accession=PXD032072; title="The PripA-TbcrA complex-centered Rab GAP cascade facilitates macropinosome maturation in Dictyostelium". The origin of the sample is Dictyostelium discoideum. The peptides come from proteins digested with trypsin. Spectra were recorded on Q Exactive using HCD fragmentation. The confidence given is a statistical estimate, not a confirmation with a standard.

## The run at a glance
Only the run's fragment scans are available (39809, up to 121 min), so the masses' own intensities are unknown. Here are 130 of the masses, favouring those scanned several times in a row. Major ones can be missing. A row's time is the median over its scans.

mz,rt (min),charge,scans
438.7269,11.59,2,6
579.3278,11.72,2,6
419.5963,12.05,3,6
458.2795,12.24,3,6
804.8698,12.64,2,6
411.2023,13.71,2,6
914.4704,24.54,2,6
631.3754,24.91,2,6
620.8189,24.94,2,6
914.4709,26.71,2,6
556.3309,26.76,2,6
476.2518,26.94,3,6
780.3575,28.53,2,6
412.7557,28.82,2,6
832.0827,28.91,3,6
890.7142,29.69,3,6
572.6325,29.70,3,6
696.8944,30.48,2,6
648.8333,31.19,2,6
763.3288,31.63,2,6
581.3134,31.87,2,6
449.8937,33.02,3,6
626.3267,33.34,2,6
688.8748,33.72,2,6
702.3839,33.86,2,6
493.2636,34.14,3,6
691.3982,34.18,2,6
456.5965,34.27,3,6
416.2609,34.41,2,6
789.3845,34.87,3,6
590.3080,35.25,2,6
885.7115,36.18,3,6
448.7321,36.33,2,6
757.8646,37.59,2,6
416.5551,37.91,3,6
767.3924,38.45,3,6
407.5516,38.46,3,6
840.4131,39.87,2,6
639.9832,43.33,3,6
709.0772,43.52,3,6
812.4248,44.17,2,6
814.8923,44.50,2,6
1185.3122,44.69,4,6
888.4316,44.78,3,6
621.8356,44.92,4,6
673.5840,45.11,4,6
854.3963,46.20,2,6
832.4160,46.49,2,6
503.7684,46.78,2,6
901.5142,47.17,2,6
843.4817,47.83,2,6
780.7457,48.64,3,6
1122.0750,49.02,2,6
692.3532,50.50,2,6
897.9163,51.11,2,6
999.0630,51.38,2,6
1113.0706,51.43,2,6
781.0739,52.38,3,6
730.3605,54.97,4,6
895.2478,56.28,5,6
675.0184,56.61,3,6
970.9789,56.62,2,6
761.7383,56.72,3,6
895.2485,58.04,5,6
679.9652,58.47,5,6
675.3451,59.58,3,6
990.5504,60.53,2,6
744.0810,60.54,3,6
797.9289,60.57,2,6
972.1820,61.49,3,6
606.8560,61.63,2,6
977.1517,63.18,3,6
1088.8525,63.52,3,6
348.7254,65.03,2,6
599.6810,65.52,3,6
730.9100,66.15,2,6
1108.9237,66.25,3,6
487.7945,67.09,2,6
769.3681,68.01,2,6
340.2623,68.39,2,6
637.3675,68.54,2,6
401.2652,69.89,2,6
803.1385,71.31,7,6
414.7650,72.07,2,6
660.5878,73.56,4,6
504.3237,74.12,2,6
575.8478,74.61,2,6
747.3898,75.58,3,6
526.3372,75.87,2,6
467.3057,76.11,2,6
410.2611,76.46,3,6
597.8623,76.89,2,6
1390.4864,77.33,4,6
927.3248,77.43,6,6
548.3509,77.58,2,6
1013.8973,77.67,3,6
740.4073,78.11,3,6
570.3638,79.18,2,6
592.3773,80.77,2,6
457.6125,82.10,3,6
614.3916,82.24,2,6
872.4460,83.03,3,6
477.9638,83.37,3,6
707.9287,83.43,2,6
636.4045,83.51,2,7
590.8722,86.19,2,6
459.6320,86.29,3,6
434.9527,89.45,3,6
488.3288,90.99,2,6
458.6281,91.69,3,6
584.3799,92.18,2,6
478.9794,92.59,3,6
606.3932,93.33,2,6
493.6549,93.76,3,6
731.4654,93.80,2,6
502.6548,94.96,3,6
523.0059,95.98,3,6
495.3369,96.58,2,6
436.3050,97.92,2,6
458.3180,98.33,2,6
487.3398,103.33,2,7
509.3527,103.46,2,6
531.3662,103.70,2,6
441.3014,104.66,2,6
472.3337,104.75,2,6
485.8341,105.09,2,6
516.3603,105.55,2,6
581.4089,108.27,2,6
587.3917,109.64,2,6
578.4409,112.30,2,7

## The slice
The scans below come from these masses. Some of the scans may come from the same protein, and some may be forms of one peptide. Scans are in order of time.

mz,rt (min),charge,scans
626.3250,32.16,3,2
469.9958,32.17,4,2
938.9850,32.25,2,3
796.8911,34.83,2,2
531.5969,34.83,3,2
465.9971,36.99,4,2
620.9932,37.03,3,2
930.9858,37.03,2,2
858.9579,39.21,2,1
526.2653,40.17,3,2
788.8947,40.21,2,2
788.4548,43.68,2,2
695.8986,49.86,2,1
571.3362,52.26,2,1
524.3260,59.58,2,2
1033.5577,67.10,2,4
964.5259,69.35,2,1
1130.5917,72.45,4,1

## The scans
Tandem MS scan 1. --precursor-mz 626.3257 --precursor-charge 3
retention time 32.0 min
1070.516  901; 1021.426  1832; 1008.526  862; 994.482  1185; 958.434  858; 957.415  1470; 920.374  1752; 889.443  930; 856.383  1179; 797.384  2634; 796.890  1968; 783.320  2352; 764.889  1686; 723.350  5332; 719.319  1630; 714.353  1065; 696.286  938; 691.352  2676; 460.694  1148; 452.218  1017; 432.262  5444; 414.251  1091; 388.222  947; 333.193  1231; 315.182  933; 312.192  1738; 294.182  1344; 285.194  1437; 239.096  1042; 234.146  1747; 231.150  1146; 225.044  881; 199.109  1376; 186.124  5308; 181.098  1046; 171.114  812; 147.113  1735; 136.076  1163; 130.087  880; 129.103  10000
Marked peaks: 147.113 (y_1), 234.146 (y_2), 452.218 (y_4), 696.286 (y_6), 783.320 (y_7), 920.374 (y_8), 460.694 (y_8++), 1021.426 (y_9), 723.350 (y_13++), 796.890 (y_14++), 889.443 (y_16++), 285.194 (b_3), 432.262 (b_4), 130.087 (y_1-NH3), 388.222 (y_4-CH4SO), 719.319 (y_7-CH4SO), 856.383 (y_8-CH4SO), 1070.516 (y_10-CH4SO), 691.352 (y_13-CH4SO++), 714.353 (y_13-H2O++), 764.889 (y_14-CH4SO++), 414.251 (b_4-H2O), 129.103 (a_2), 171.114 (PT-CO internal), 181.098 (PT-H2O internal), 186.124 (GK internal), 199.109 (PT internal), 294.182 (PTL-H2O internal), 312.192 (PTL internal), 333.193 (GKF internal), 797.384 (y_14++ 13C)
Peptide: VGKFPTLLTHSEDM(+15.99)ASK
Confidence: firm
Alternatives: none close

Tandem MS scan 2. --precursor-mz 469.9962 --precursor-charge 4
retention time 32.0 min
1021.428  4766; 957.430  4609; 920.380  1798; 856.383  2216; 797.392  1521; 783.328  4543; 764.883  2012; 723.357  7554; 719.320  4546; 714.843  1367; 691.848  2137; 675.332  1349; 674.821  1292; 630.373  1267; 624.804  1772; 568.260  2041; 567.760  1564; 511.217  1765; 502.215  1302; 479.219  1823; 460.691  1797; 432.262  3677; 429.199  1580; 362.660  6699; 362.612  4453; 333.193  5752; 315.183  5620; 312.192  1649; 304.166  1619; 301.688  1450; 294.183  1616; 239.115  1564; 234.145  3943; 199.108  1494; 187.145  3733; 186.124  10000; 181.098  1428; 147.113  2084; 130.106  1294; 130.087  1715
Same neutral mass as scan 1, in a different charge state and at about the same time. Recurring here: that scan's b_4, y_1, y_2, y_7, y_8, y_8++, y_9 and y_13++.
Marked peaks: 147.113 (y_1), 234.145 (y_2), 783.328 (y_7), 920.380 (y_8), 460.691 (y_8++), 1021.428 (y_9), 511.217 (y_9++), 567.760 (y_10++), 674.821 (y_12++), 723.357 (y_13++), 432.262 (b_4), 130.087 (y_1-NH3), 719.320 (y_7-CH4SO), 856.383 (y_8-CH4SO), 957.430 (y_9-CH4SO), 479.219 (y_9-CH4SO++), 502.215 (y_9-H2O++), 714.843 (y_13-NH3++), 294.183 (PTL-H2O internal), 312.192 (PTL internal), 333.193 (GKF internal), 568.260 (y_10++ 13C)
Peptide: VGKFPTLLTHSEDM(+15.99)ASK
Confidence: firm
Alternatives: none close

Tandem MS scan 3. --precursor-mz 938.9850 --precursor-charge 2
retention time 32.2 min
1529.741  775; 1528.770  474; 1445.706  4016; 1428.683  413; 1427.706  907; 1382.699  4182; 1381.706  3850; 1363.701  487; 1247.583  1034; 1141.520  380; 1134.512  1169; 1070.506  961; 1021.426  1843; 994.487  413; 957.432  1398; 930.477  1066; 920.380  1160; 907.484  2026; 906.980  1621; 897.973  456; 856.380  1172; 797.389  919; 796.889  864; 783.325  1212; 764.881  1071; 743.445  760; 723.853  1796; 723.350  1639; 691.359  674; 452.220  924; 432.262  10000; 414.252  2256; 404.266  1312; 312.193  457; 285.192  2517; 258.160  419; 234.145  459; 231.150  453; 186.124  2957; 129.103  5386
The same neutral mass as scan 1, in a different charge state and at about the same time. The peaks in common include scan 1's b_4, y_2, y_4, y_7, y_8, y_9, y_13++ and y_14++.
Marked peaks: 234.145 (y_2), 452.220 (y_4), 783.325 (y_7), 920.380 (y_8), 1021.426 (y_9), 1134.512 (y_10), 1247.583 (y_11), 1445.706 (y_13), 723.350 (y_13++), 796.889 (y_14++), 285.192 (b_3), 432.262 (b_4), 743.445 (b_7), 856.380 (y_8-CH4SO), 957.432 (y_9-CH4SO), 1070.506 (y_10-CH4SO), 1381.706 (y_13-CH4SO), 1428.683 (y_13-NH3), 1528.770 (y_14-CH4SO), 414.252 (b_4-H2O), 129.103 (a_2), 404.266 (a_4), 906.980 (p-CH4SO++), 186.124 (GK internal), 312.193 (PTL internal), 723.853 (y_13++ 13C), 797.389 (y_14++ 13C), 907.484 (p-CH4SO++ 13C), 1382.699 (y_13-CH4SO 13C)
Peptide: VGKFPTLLTHSEDM(+15.99)ASK
Confidence: firm
Alternatives: none close

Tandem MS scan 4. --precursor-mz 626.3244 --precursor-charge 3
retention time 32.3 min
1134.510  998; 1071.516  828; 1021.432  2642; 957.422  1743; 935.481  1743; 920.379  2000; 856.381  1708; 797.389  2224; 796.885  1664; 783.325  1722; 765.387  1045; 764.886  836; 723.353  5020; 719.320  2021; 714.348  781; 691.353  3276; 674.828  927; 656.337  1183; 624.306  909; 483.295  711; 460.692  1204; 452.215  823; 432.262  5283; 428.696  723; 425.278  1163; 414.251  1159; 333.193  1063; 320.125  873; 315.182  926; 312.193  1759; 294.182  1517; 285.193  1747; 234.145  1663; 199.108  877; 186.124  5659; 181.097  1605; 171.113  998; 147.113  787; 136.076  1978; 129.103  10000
Same precursor as scan 1 and at about the same time. The peaks in common include scan 1's y_2, y_4, y_7, y_8, y_8++, y_9, y_13++ and y_14++.
Marked peaks: 147.113 (y_1), 234.145 (y_2), 452.215 (y_4), 783.325 (y_7), 920.379 (y_8), 460.692 (y_8++), 1021.432 (y_9), 1134.510 (y_10), 624.306 (y_11++), 674.828 (y_12++), 723.353 (y_13++), 796.885 (y_14++), 285.193 (b_3), 432.262 (b_4), 719.320 (y_7-CH4SO), 856.381 (y_8-CH4SO), 428.696 (y_8-CH4SO++), 691.353 (y_13-CH4SO++), 714.348 (y_13-H2O++), 764.886 (y_14-CH4SO++), 414.251 (b_4-H2O), 129.103 (a_2), 171.113 (PT-CO internal), 181.097 (PT-H2O internal), 186.124 (GK internal), 199.108 (PT internal), 294.182 (PTL-H2O internal), 312.193 (PTL internal), 333.193 (GKF internal), 425.278 (PTLL internal), 765.387 (y_14-CH4SO++ 13C), 797.389 (y_14++ 13C)
Peptide: VGKFPTLLTHSEDM(+15.99)ASK
Confidence: firm
Alternatives: none close

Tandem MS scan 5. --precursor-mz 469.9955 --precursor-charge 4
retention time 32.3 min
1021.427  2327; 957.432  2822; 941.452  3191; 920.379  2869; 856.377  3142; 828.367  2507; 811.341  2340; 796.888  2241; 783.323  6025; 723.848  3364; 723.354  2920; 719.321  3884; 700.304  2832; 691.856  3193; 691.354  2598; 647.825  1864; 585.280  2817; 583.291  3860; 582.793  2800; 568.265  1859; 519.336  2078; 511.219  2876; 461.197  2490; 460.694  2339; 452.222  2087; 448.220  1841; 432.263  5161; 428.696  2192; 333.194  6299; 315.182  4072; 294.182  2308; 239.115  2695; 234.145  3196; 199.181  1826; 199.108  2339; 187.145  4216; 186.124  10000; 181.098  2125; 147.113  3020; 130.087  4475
Same neutral mass as scan 4, in a different charge state and at about the same time. The peaks in common include scan 4's y_2, y_4, y_7, y_8, y_8++, y_9, y_13++ and y_14++.
Marked peaks: 147.113 (y_1), 234.145 (y_2), 452.222 (y_4), 783.323 (y_7), 920.379 (y_8), 460.694 (y_8++), 1021.427 (y_9), 511.219 (y_9++), 723.354 (y_13++), 796.888 (y_14++), 432.263 (b_4), 130.087 (y_1-NH3), 719.321 (y_7-CH4SO), 856.377 (y_8-CH4SO), 428.696 (y_8-CH4SO++), 957.432 (y_9-CH4SO), 691.354 (y_13-CH4SO++), 333.194 (GKF internal), 461.197 (y_8++ 13C), 691.856 (y_13-CH4SO++ 13C)
Peptide: VGKFPTLLTHSEDM(+15.99)ASK
Confidence: firm
Alternatives: none close

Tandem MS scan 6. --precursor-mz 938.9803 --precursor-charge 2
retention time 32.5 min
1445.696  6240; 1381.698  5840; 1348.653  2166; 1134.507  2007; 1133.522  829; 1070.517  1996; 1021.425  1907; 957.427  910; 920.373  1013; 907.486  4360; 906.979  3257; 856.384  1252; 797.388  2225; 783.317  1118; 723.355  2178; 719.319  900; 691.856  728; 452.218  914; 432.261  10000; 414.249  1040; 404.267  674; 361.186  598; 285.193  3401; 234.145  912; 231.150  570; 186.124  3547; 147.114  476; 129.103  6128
Same neutral mass as scan 4, at another charge and at about the same time. Shared peaks include scan 4's y_1, y_2, y_4, y_7, y_8, y_9, y_10 and y_13++.
Marked peaks: 147.114 (y_1), 234.145 (y_2), 452.218 (y_4), 783.317 (y_7), 920.373 (y_8), 1021.425 (y_9), 1134.507 (y_10), 1348.653 (y_12), 1445.696 (y_13), 723.355 (y_13++), 285.193 (b_3), 432.261 (b_4), 719.319 (y_7-CH4SO), 856.384 (y_8-CH4SO), 957.427 (y_9-CH4SO), 1070.517 (y_10-CH4SO), 1381.698 (y_13-CH4SO), 414.249 (b_4-H2O), 129.103 (a_2), 404.267 (a_4), 906.979 (p-CH4SO++), 186.124 (GK internal), 907.486 (p-CH4SO++ 13C)
Peptide: VGKFPTLLTHSEDM(+15.99)ASK
Confidence: firm
Alternatives: none close

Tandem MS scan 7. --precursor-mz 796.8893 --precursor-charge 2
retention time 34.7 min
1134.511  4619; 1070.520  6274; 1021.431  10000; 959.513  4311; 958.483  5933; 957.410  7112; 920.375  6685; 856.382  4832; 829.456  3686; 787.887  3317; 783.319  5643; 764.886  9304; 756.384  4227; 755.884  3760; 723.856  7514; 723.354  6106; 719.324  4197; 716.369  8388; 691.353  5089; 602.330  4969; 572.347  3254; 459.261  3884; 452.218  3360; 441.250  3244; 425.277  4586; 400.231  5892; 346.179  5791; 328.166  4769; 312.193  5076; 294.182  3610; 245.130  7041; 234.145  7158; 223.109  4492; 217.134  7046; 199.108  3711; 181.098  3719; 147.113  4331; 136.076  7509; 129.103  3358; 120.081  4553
Against scan 6, this peptide measures about 284.18 Da lighter. Shared peaks include that scan's y_1, y_2, y_4, y_7, y_8, y_9, y_10 and y_13++.
Marked peaks: 147.113 (y_1), 234.145 (y_2), 452.218 (y_4), 783.319 (y_7), 920.375 (y_8), 1021.431 (y_9), 1134.511 (y_10), 723.354 (y_13++), 245.130 (b_2), 346.179 (b_3), 459.261 (b_4), 572.347 (b_5), 129.103 (y_1-H2O), 719.324 (y_7-CH4SO), 856.382 (y_8-CH4SO), 1070.520 (y_10-CH4SO), 691.353 (y_13-CH4SO++), 328.166 (b_3-H2O), 441.250 (b_4-H2O), 217.134 (a_2), 764.886 (p-CH4SO++), 787.887 (p-H2O++), 181.098 (PT-H2O internal), 199.108 (PT internal), 294.182 (PTL-H2O internal), 312.193 (PTL internal), 425.277 (PTLL internal), 120.081 (immonium F), 723.856 (y_13++ 13C)
Peptide: FPTLLTHSEDM(+15.99)ASK
Confidence: firm
Alternatives: none close

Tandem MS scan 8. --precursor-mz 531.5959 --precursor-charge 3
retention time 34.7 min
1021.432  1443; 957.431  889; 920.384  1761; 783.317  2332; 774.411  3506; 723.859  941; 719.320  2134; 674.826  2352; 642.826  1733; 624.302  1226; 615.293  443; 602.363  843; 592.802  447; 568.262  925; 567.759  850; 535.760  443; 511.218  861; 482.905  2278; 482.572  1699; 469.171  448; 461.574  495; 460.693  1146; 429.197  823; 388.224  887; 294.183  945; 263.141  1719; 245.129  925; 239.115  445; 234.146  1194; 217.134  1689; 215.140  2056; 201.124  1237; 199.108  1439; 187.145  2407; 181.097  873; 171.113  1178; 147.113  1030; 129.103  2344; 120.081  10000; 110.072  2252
Same neutral mass as scan 7, at another charge and at about the same time. The peaks in common include scan 7's b_2, y_1, y_2, y_7, y_8 and y_9.
Marked peaks: 147.113 (y_1), 234.146 (y_2), 783.317 (y_7), 920.384 (y_8), 460.693 (y_8++), 1021.432 (y_9), 511.218 (y_9++), 567.759 (y_10++), 624.302 (y_11++), 674.826 (y_12++), 482.572 (y_13+++), 245.129 (b_2), 129.103 (y_1-H2O), 719.320 (y_7-CH4SO), 957.431 (y_9-CH4SO), 535.760 (y_10-CH4SO++), 615.293 (y_11-H2O++), 642.826 (y_12-CH4SO++), 217.134 (a_2), 171.113 (PT-CO internal), 181.097 (PT-H2O internal), 187.145 (TL-CO internal), 199.108 (PT internal), 215.140 (TL internal), 239.115 (TH internal), 469.171 (HSED internal), 110.072 (immonium H), 120.081 (immonium F), 482.905 (y_13+++ 13C), 568.262 (y_10++ 13C)
Peptide: FPTLLTHSEDM(+15.99)ASK
Confidence: firm
Alternatives: none close

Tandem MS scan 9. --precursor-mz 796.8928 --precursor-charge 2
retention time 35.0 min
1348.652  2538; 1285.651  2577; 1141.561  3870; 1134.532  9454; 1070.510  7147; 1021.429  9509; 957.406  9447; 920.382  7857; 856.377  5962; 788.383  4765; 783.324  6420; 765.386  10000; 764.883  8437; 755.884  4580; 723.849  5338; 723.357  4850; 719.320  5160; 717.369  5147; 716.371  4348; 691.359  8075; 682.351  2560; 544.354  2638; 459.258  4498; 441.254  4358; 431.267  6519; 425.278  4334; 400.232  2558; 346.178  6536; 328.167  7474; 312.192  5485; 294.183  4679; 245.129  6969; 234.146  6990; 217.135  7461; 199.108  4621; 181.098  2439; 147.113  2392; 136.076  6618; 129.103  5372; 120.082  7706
Same neutral mass as scan 8, in a different charge state and at about the same time. Recurring here: scan 8's b_2, y_1, y_2, y_7, y_8 and y_9.
Marked peaks: 147.113 (y_1), 234.146 (y_2), 783.324 (y_7), 920.382 (y_8), 1021.429 (y_9), 1348.652 (y_12), 723.357 (y_13++), 245.129 (b_2), 346.178 (b_3), 459.258 (b_4), 1141.561 (b_10), 129.103 (y_1-H2O), 719.320 (y_7-CH4SO), 1070.510 (y_10-CH4SO), 691.359 (y_13-CH4SO++), 328.167 (b_3-H2O), 441.254 (b_4-H2O), 217.135 (a_2), 431.267 (a_4), 788.383 (p-NH3++), 181.098 (PT-H2O internal), 199.108 (PT internal), 294.183 (PTL-H2O internal), 312.192 (PTL internal), 425.278 (PTLL internal), 120.082 (immonium F)
Peptide: FPTLLTHSEDM(+15.99)ASK
Confidence: firm
Alternatives: none close

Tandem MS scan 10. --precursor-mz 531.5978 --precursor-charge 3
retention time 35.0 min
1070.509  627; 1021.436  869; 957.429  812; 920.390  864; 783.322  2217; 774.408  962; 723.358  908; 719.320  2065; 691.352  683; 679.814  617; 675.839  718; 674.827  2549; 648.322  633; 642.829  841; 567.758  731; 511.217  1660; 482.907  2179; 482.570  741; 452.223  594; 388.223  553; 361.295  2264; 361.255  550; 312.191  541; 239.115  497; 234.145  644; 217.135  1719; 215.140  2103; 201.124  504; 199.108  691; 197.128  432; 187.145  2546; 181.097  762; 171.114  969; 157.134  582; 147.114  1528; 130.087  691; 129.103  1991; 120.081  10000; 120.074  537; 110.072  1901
Same neutral mass as scan 9, in a different charge state and at about the same time. Recurring here: that scan's y_1, y_2, y_7, y_8, y_9 and y_13++.
Marked peaks: 147.114 (y_1), 234.145 (y_2), 452.223 (y_4), 783.322 (y_7), 920.390 (y_8), 1021.436 (y_9), 511.217 (y_9++), 567.758 (y_10++), 674.827 (y_12++), 723.358 (y_13++), 482.570 (y_13+++), 129.103 (y_1-H2O), 130.087 (y_1-NH3), 388.223 (y_4-CH4SO), 719.320 (y_7-CH4SO), 957.429 (y_9-CH4SO), 1070.509 (y_10-CH4SO), 642.829 (y_12-CH4SO++), 691.352 (y_13-CH4SO++), 217.135 (a_2), 171.114 (PT-CO internal), 181.097 (PT-H2O internal), 187.145 (TL-CO internal), 197.128 (TL-H2O internal), 199.108 (PT internal), 215.140 (TL internal), 239.115 (TH internal), 312.191 (PTL internal), 110.072 (immonium H), 120.081 (immonium F)
Peptide: FPTLLTHSEDM(+15.99)ASK
Confidence: firm
Alternatives: none close

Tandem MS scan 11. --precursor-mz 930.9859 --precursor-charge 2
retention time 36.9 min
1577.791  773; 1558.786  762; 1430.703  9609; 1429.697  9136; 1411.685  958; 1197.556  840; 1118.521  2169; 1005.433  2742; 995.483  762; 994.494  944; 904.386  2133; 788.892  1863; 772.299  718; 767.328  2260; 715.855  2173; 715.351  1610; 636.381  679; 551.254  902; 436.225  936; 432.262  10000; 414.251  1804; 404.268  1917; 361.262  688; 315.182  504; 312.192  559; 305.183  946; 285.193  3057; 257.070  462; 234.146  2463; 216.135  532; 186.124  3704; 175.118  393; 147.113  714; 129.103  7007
Against scan 6, this peptide measures about 15.99 Da lighter. Recurring here: scan 6's b_3, b_4, y_1 and y_2. Moved by the same mass: that scan's y_4 to 436.225, y_7 to 767.328, y_8 to 904.386, y_9 to 1005.433, y_10 to 1118.521.
Marked peaks: 147.113 (y_1), 234.146 (y_2), 305.183 (y_3), 436.225 (y_4), 551.254 (y_5), 767.328 (y_7), 904.386 (y_8), 1005.433 (y_9), 1118.521 (y_10), 1429.697 (y_13), 715.351 (y_13++), 788.892 (y_14++), 285.193 (b_3), 432.262 (b_4), 216.135 (y_2-H2O), 1411.685 (y_13-H2O), 414.251 (b_4-H2O), 129.103 (a_2), 404.268 (a_4), 186.124 (GK internal), 312.192 (PTL internal), 715.855 (y_13++ 13C), 1430.703 (y_13 13C)
Peptide: VGKFPTLLTHSEDMASK
Confidence: firm
Alternatives: none close

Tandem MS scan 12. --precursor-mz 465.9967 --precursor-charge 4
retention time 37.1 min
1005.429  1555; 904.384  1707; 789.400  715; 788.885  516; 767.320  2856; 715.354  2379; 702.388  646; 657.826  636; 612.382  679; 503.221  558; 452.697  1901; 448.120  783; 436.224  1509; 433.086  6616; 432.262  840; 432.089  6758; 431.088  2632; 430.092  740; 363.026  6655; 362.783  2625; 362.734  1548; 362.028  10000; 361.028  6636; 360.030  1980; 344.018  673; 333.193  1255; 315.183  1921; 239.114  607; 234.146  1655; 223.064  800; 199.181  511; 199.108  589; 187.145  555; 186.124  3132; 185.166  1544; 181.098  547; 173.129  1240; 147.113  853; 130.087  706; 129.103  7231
The same neutral mass as scan 11, in a different charge state and at about the same time. Recurring here: that scan's y_1, y_2, y_4, y_7, y_8, y_9, y_13++ and y_14++.
Marked peaks: 147.113 (y_1), 234.146 (y_2), 436.224 (y_4), 767.320 (y_7), 904.384 (y_8), 452.697 (y_8++), 1005.429 (y_9), 503.221 (y_9++), 715.354 (y_13++), 788.885 (y_14++), 432.262 (b_4), 130.087 (y_1-NH3), 657.826 (y_12-H2O++), 129.103 (a_2), 333.193 (GKF internal)
Peptide: VGKFPTLLTHSEDMASK
Confidence: firm
Alternatives: none close

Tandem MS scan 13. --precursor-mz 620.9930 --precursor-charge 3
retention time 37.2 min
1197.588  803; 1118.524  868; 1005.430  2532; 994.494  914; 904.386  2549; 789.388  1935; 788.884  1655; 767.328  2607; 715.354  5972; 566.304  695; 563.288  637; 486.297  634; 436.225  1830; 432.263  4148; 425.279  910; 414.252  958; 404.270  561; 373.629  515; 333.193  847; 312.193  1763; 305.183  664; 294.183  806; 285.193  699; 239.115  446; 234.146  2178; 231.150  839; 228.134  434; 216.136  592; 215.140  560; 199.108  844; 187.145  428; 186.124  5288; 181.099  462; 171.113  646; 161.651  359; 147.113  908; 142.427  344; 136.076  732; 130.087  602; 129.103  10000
Same neutral mass as scan 11, at another charge and at about the same time. The peaks in common include scan 11's y_3, y_4, y_7, y_8, y_9, y_10, y_13++ and y_14++.
Marked peaks: 147.113 (y_1), 234.146 (y_2), 305.183 (y_3), 436.225 (y_4), 767.328 (y_7), 904.386 (y_8), 1005.430 (y_9), 1118.524 (y_10), 715.354 (y_13++), 788.884 (y_14++), 285.193 (b_3), 432.263 (b_4), 130.087 (y_1-NH3), 216.136 (y_2-H2O), 414.252 (b_4-H2O), 129.103 (a_2), 404.270 (a_4), 171.113 (PT-CO internal), 181.099 (PT-H2O internal), 186.124 (GK internal), 187.145 (TL-CO internal), 199.108 (PT internal), 215.140 (TL internal), 239.115 (TH internal), 294.183 (PTL-H2O internal), 312.193 (PTL internal), 333.193 (GKF internal), 425.279 (PTLL internal), 789.388 (y_14++ 13C)
Peptide: VGKFPTLLTHSEDMASK
Confidence: firm
Alternatives: none close

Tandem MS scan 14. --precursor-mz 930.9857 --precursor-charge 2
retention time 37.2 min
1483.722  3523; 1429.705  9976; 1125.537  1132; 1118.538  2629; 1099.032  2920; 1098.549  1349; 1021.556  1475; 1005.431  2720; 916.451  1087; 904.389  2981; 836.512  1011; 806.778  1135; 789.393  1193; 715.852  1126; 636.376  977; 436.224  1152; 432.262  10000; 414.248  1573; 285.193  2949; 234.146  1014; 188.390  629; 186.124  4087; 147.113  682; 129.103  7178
Same neutral mass as scan 13, in a different charge state and at about the same time. Recurring here: scan 13's b_3, b_4, y_1, y_2, y_4, y_8 and y_9.
Marked peaks: 147.113 (y_1), 234.146 (y_2), 436.224 (y_4), 904.389 (y_8), 1005.431 (y_9), 1429.705 (y_13), 285.193 (b_3), 432.262 (b_4), 414.248 (b_4-H2O), 129.103 (a_2), 186.124 (GK internal)
Peptide: VGKFPTLLTHSEDMASK
Confidence: good
Alternatives: none close

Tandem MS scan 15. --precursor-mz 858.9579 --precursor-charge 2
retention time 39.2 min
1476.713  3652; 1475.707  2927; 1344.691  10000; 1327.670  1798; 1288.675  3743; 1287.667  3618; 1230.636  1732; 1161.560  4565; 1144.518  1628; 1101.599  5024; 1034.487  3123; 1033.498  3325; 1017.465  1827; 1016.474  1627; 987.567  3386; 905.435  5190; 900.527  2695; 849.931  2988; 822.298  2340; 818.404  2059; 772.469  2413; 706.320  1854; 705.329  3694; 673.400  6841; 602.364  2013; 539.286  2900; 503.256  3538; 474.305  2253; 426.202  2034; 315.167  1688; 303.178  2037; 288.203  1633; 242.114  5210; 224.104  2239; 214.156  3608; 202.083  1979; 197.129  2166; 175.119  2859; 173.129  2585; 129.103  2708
Marked peaks: 175.119 (y_1), 288.203 (y_2), 474.305 (y_4), 602.364 (y_5), 673.400 (y_6), 772.469 (y_7), 900.527 (y_8), 987.567 (y_9), 1101.599 (y_10), 1230.636 (y_11), 1287.667 (y_12), 1344.691 (y_13), 1327.670 (y_13-NH3), 242.114 (b_3-H2O), 202.083 (NS internal), 315.167 (SQV internal), 1288.675 (y_12 13C)
Peptide: ATSIGGENSQVAQSVLR
Confidence: firm
Alternatives: none close
Probable second peptide in the scan: QISNLQQSISDAEQR (2+), giving 303.178 (y_2), 503.256 (y_4), 818.404 (y_7), 905.435 (y_8), 1033.498 (y_9), 1475.707 (y_13)

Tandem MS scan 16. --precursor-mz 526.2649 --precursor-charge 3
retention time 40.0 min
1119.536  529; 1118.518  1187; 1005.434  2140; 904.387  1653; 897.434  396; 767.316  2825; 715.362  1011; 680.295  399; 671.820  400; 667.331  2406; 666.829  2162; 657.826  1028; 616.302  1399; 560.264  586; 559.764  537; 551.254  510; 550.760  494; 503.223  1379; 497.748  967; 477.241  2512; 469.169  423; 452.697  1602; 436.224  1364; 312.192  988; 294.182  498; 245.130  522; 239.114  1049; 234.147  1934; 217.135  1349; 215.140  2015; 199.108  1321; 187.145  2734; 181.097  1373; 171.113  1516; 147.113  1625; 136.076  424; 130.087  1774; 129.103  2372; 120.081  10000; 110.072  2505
Against scan 7, this peptide measures about 15.99 Da lighter. Shared peaks include scan 7's b_2, y_1 and y_2. Moved by the same mass, divided by the ion's charge: that scan's y_4 to 436.224, y_8 to 904.387, y_9 to 1005.434, y_10 to 1118.518, y_13++ to 715.362.
Marked peaks: 147.113 (y_1), 234.147 (y_2), 436.224 (y_4), 551.254 (y_5), 680.295 (y_6), 904.387 (y_8), 452.697 (y_8++), 1005.434 (y_9), 503.223 (y_9++), 1118.518 (y_10), 559.764 (y_10++), 616.302 (y_11++), 666.829 (y_12++), 715.362 (y_13++), 477.241 (y_13+++), 245.130 (b_2), 129.103 (y_1-H2O), 130.087 (y_1-NH3), 550.760 (y_10-H2O++), 657.826 (y_12-H2O++), 217.135 (a_2), 171.113 (PT-CO internal), 181.097 (PT-H2O internal), 187.145 (TL-CO internal), 199.108 (PT internal), 215.140 (TL internal), 239.114 (TH internal), 294.182 (PTL-H2O internal), 312.192 (PTL internal), 469.169 (HSED internal), 110.072 (immonium H), 120.081 (immonium F), 560.264 (y_10++ 13C), 667.331 (y_12++ 13C)
Peptide: FPTLLTHSEDMASK
Confidence: firm
Alternatives: none close

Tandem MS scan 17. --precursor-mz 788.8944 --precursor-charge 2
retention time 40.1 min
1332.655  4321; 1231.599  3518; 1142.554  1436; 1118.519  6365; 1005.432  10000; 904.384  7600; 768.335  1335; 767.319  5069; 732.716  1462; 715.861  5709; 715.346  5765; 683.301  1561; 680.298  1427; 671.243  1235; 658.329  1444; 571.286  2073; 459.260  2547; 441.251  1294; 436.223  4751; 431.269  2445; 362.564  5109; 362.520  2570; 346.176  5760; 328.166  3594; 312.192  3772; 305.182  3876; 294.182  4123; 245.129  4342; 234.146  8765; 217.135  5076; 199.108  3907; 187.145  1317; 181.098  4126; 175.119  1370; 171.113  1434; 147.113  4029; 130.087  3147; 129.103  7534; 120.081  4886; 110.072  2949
The same neutral mass as scan 16, at another charge and at about the same time. The peaks in common include that scan's y_1, y_2, y_4, y_6, y_8, y_9, y_10 and y_13++.
Marked peaks: 147.113 (y_1), 234.146 (y_2), 305.182 (y_3), 436.223 (y_4), 680.298 (y_6), 767.319 (y_7), 904.384 (y_8), 1005.432 (y_9), 1118.519 (y_10), 1231.599 (y_11), 1332.655 (y_12), 715.346 (y_13++), 245.129 (b_2), 346.176 (b_3), 459.260 (b_4), 571.286 (b_10++), 129.103 (y_1-H2O), 130.087 (y_1-NH3), 328.166 (b_3-H2O), 441.251 (b_4-H2O), 217.135 (a_2), 431.269 (a_4), 171.113 (PT-CO internal), 181.098 (PT-H2O internal), 199.108 (PT internal), 294.182 (PTL-H2O internal), 312.192 (PTL internal), 110.072 (immonium H), 120.081 (immonium F)
Peptide: FPTLLTHSEDMASK
Confidence: firm
Alternatives: none close

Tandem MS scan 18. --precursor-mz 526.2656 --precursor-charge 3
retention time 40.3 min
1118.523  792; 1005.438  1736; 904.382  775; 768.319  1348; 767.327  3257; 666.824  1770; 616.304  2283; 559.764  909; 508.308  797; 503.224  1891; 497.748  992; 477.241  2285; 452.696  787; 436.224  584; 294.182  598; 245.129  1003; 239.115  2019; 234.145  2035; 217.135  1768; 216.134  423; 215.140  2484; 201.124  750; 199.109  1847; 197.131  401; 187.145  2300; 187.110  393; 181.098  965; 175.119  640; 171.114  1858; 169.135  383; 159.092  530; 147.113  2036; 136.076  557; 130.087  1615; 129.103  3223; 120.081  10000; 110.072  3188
Same neutral mass as scan 17, in a different charge state and at about the same time. Shared peaks include that scan's b_2, y_1, y_2, y_4, y_7, y_8, y_9 and y_10.
Marked peaks: 147.113 (y_1), 234.145 (y_2), 436.224 (y_4), 767.327 (y_7), 904.382 (y_8), 452.696 (y_8++), 1005.438 (y_9), 503.224 (y_9++), 1118.523 (y_10), 559.764 (y_10++), 616.304 (y_11++), 666.824 (y_12++), 477.241 (y_13+++), 245.129 (b_2), 129.103 (y_1-H2O), 130.087 (y_1-NH3), 216.134 (y_2-H2O), 217.135 (a_2), 171.114 (PT-CO internal), 181.098 (PT-H2O internal), 187.145 (TL-CO internal), 197.131 (TL-H2O internal), 199.109 (PT internal), 215.140 (TL internal), 239.115 (TH internal), 110.072 (immonium H), 120.081 (immonium F)
Peptide: FPTLLTHSEDMASK
Confidence: firm
Alternatives: none close

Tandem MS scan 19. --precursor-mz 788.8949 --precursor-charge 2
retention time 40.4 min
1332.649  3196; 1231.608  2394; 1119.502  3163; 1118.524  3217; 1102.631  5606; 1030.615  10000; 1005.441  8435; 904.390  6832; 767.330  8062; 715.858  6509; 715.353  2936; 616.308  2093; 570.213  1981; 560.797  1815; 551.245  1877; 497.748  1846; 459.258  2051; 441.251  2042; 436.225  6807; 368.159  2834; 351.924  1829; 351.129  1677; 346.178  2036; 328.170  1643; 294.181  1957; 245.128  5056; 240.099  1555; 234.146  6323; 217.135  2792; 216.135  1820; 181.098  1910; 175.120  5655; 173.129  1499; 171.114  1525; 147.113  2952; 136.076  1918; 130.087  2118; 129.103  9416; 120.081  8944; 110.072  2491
The same neutral mass as scan 18, in a different charge state and at about the same time. The peaks in common include scan 18's y_1, y_2, y_4, y_7, y_8, y_9, y_10 and y_11++.
Marked peaks: 147.113 (y_1), 234.146 (y_2), 436.225 (y_4), 551.245 (y_5), 767.330 (y_7), 904.390 (y_8), 1005.441 (y_9), 1118.524 (y_10), 1231.608 (y_11), 616.308 (y_11++), 1332.649 (y_12), 715.353 (y_13++), 245.128 (b_2), 346.178 (b_3), 459.258 (b_4), 129.103 (y_1-H2O), 130.087 (y_1-NH3), 216.135 (y_2-H2O), 328.170 (b_3-H2O), 441.251 (b_4-H2O), 217.135 (a_2), 110.072 (immonium H), 120.081 (immonium F)
Peptide: FPTLLTHSEDMASK
Confidence: firm
Alternatives: none close

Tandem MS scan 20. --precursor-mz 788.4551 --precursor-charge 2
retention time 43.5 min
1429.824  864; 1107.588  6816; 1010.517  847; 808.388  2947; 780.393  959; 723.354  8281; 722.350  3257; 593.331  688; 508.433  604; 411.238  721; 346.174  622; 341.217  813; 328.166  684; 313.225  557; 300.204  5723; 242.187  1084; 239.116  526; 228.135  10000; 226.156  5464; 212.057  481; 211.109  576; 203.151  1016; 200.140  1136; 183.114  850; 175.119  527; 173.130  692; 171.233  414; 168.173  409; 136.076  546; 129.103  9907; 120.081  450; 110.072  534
Marked peaks: 1010.517 (y_9), 1107.588 (y_10), 228.135 (b_2), 341.217 (b_3), 129.103 (y_1-H2O), 211.109 (b_2-NH3), 200.140 (a_2), 313.225 (a_3), 120.081 (immonium F)
Peptide: NILKPLGMLNSTFK
Confidence: good
Alternatives: none close

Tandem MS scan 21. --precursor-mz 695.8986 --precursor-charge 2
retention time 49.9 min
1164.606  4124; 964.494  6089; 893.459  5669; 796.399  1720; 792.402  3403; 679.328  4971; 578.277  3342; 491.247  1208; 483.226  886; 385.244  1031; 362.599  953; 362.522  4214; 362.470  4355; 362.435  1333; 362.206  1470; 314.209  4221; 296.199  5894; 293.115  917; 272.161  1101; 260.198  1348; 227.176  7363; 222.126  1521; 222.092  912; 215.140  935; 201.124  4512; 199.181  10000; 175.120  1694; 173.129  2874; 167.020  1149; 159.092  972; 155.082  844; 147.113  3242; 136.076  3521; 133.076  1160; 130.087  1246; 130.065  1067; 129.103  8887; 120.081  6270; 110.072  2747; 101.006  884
Marked peaks: 147.113 (y_1), 362.206 (y_3), 491.247 (y_4), 578.277 (y_5), 679.328 (y_6), 792.402 (y_7), 893.459 (y_8), 964.494 (y_9), 1164.606 (y_11), 227.176 (b_2), 314.209 (b_3), 129.103 (y_1-H2O), 130.087 (y_1-NH3), 296.199 (b_3-H2O), 199.181 (a_2), 173.129 (LS-CO internal), 201.124 (LS internal), 215.140 (TL internal), 272.161 (SLA internal), 385.244 (LSLA internal)
Peptide: LLSLATLTSEQSK
Confidence: firm
Alternatives: none close

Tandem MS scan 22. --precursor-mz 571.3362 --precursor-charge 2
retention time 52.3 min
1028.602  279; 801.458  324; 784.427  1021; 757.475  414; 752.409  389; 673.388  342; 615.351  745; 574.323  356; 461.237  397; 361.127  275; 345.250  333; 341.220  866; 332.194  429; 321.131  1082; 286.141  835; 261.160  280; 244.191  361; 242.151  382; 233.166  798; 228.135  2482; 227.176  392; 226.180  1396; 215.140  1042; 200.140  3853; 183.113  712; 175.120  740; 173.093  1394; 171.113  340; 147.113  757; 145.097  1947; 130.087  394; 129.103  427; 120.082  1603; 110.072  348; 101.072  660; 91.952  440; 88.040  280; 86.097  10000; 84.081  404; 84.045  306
Marked peaks: 147.113 (y_1), 332.194 (y_3), 461.237 (y_4), 574.323 (y_5), 673.388 (y_6), 801.458 (y_7), 228.135 (b_2), 341.220 (b_3), 129.103 (y_1-H2O), 130.087 (y_1-NH3), 784.427 (y_7-NH3), 200.140 (a_2), 227.176 (LL internal), 242.151 (LQ internal), 84.045 (immonium E-H2O), 84.081 (immonium K-NH3), 86.097 (immonium L/I), 101.072 (immonium Q)
Peptide: NLLQVIENAK
Confidence: firm
Alternatives: none close

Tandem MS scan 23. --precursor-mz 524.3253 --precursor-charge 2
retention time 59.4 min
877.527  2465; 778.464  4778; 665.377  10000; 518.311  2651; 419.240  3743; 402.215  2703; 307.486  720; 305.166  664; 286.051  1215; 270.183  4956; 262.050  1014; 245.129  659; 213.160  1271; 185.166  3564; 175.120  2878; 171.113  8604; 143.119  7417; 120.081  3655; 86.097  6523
Marked peaks: 175.120 (y_1), 419.240 (y_3), 518.311 (y_4), 665.377 (y_5), 778.464 (y_6), 877.527 (y_7), 171.113 (b_2), 270.183 (b_3), 305.166 (y_2-NH3), 402.215 (y_3-NH3), 143.119 (a_2), 185.166 (VI-CO internal), 213.160 (VI internal), 245.129 (PF internal), 86.097 (immonium L/I), 120.081 (immonium F)
Peptide: AVVIFVPFR
Confidence: firm
Alternatives: none close

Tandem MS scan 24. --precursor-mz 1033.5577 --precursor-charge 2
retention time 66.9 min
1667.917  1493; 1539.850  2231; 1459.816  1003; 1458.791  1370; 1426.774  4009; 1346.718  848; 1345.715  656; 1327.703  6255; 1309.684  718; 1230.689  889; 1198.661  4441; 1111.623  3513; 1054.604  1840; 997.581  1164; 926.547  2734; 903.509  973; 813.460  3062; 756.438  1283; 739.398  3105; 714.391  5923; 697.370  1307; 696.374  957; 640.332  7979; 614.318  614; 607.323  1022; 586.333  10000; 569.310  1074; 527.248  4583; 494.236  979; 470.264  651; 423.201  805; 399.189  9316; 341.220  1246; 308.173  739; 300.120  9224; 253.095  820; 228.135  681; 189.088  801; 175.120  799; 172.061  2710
Marked peaks: 175.120 (y_1), 756.438 (y_7), 903.509 (y_8), 1230.689 (y_11), 1345.715 (y_12), 1458.791 (y_13), 308.173 (b_3), 423.201 (b_4), 494.236 (b_5), 607.323 (b_6), 1309.684 (b_12), 1327.703 (y_12-H2O), 1346.718 (y_12 13C)
Peptide: AVHDAILDDLVFPNTIVGR at M+1
Confidence: fair
Alternatives: none close

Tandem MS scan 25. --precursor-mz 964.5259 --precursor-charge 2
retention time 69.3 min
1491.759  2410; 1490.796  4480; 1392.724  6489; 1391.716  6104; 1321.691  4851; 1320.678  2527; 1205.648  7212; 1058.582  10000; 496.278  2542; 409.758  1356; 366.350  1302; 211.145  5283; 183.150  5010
Marked peaks: 1058.582 (y_9), 1205.648 (y_10), 1320.678 (y_11), 1391.716 (y_12), 1490.796 (y_13), 183.150 (PI-CO internal), 211.145 (PI internal), 496.278 (PIVAD internal), 1392.724 (y_12 13C)
Peptide: GVAPIVADFPNQFLINGR
Confidence: good
Alternatives: none close

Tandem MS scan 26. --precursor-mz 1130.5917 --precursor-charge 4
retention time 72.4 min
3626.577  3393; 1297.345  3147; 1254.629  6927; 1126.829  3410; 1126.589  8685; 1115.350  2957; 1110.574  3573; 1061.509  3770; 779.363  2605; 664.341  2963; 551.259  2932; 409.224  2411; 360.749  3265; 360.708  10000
Marked peaks: nothing assigned
Peptide: no confident match

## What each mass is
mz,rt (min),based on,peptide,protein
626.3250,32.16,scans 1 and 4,VGKFPTLLTHSEDM(+15.99)ASK,rpl10a
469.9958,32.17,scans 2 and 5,VGKFPTLLTHSEDM(+15.99)ASK,rpl10a
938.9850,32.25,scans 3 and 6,VGKFPTLLTHSEDM(+15.99)ASK,rpl10a
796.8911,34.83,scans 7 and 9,FPTLLTHSEDM(+15.99)ASK,rpl10a
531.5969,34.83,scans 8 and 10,FPTLLTHSEDM(+15.99)ASK,rpl10a
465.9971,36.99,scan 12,VGKFPTLLTHSEDMASK,rpl10a
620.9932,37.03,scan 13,VGKFPTLLTHSEDMASK,rpl10a
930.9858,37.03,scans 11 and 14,VGKFPTLLTHSEDMASK,rpl10a
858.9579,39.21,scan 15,ATSIGGENSQVAQSVLR,psmA4
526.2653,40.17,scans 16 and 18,FPTLLTHSEDMASK,rpl10a
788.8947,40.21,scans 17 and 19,FPTLLTHSEDMASK,rpl10a
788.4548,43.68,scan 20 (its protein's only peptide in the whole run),NILKPLGMLNSTFK,Beta-lactamase family protein (C7G020) (rests on one peptide)
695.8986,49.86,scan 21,LLSLATLTSEQSK,eif3m
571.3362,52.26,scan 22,NLLQVIENAK,eif3m
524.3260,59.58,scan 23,AVVIFVPFR,rps7
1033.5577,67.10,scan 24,AVHDAILDDLVFPNTIVGR at M+1 (uncertain),"rps7, if the peptide is right"
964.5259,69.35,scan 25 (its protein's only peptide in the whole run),GVAPIVADFPNQFLINGR,atp5f1c (rests on one peptide)
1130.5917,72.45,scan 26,unknown,-

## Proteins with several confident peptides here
- Scans 1, 2, 3, 4, 5, 6, 7, 8, 9, 10, 11, 12, 13, 14, 16, 17, 18 and 19: 2 peptides of Large ribosomal subunit protein uL1 (rpl10a, Q86L05). These scans cover residues 131-147 of its 217 residues.
- Scans 21 and 22: 2 peptides of Eukaryotic translation initiation factor 3 subunit M (eif3m, Q54KZ8). These scans cover residues 296-308 and 380-389 of its 401 residues.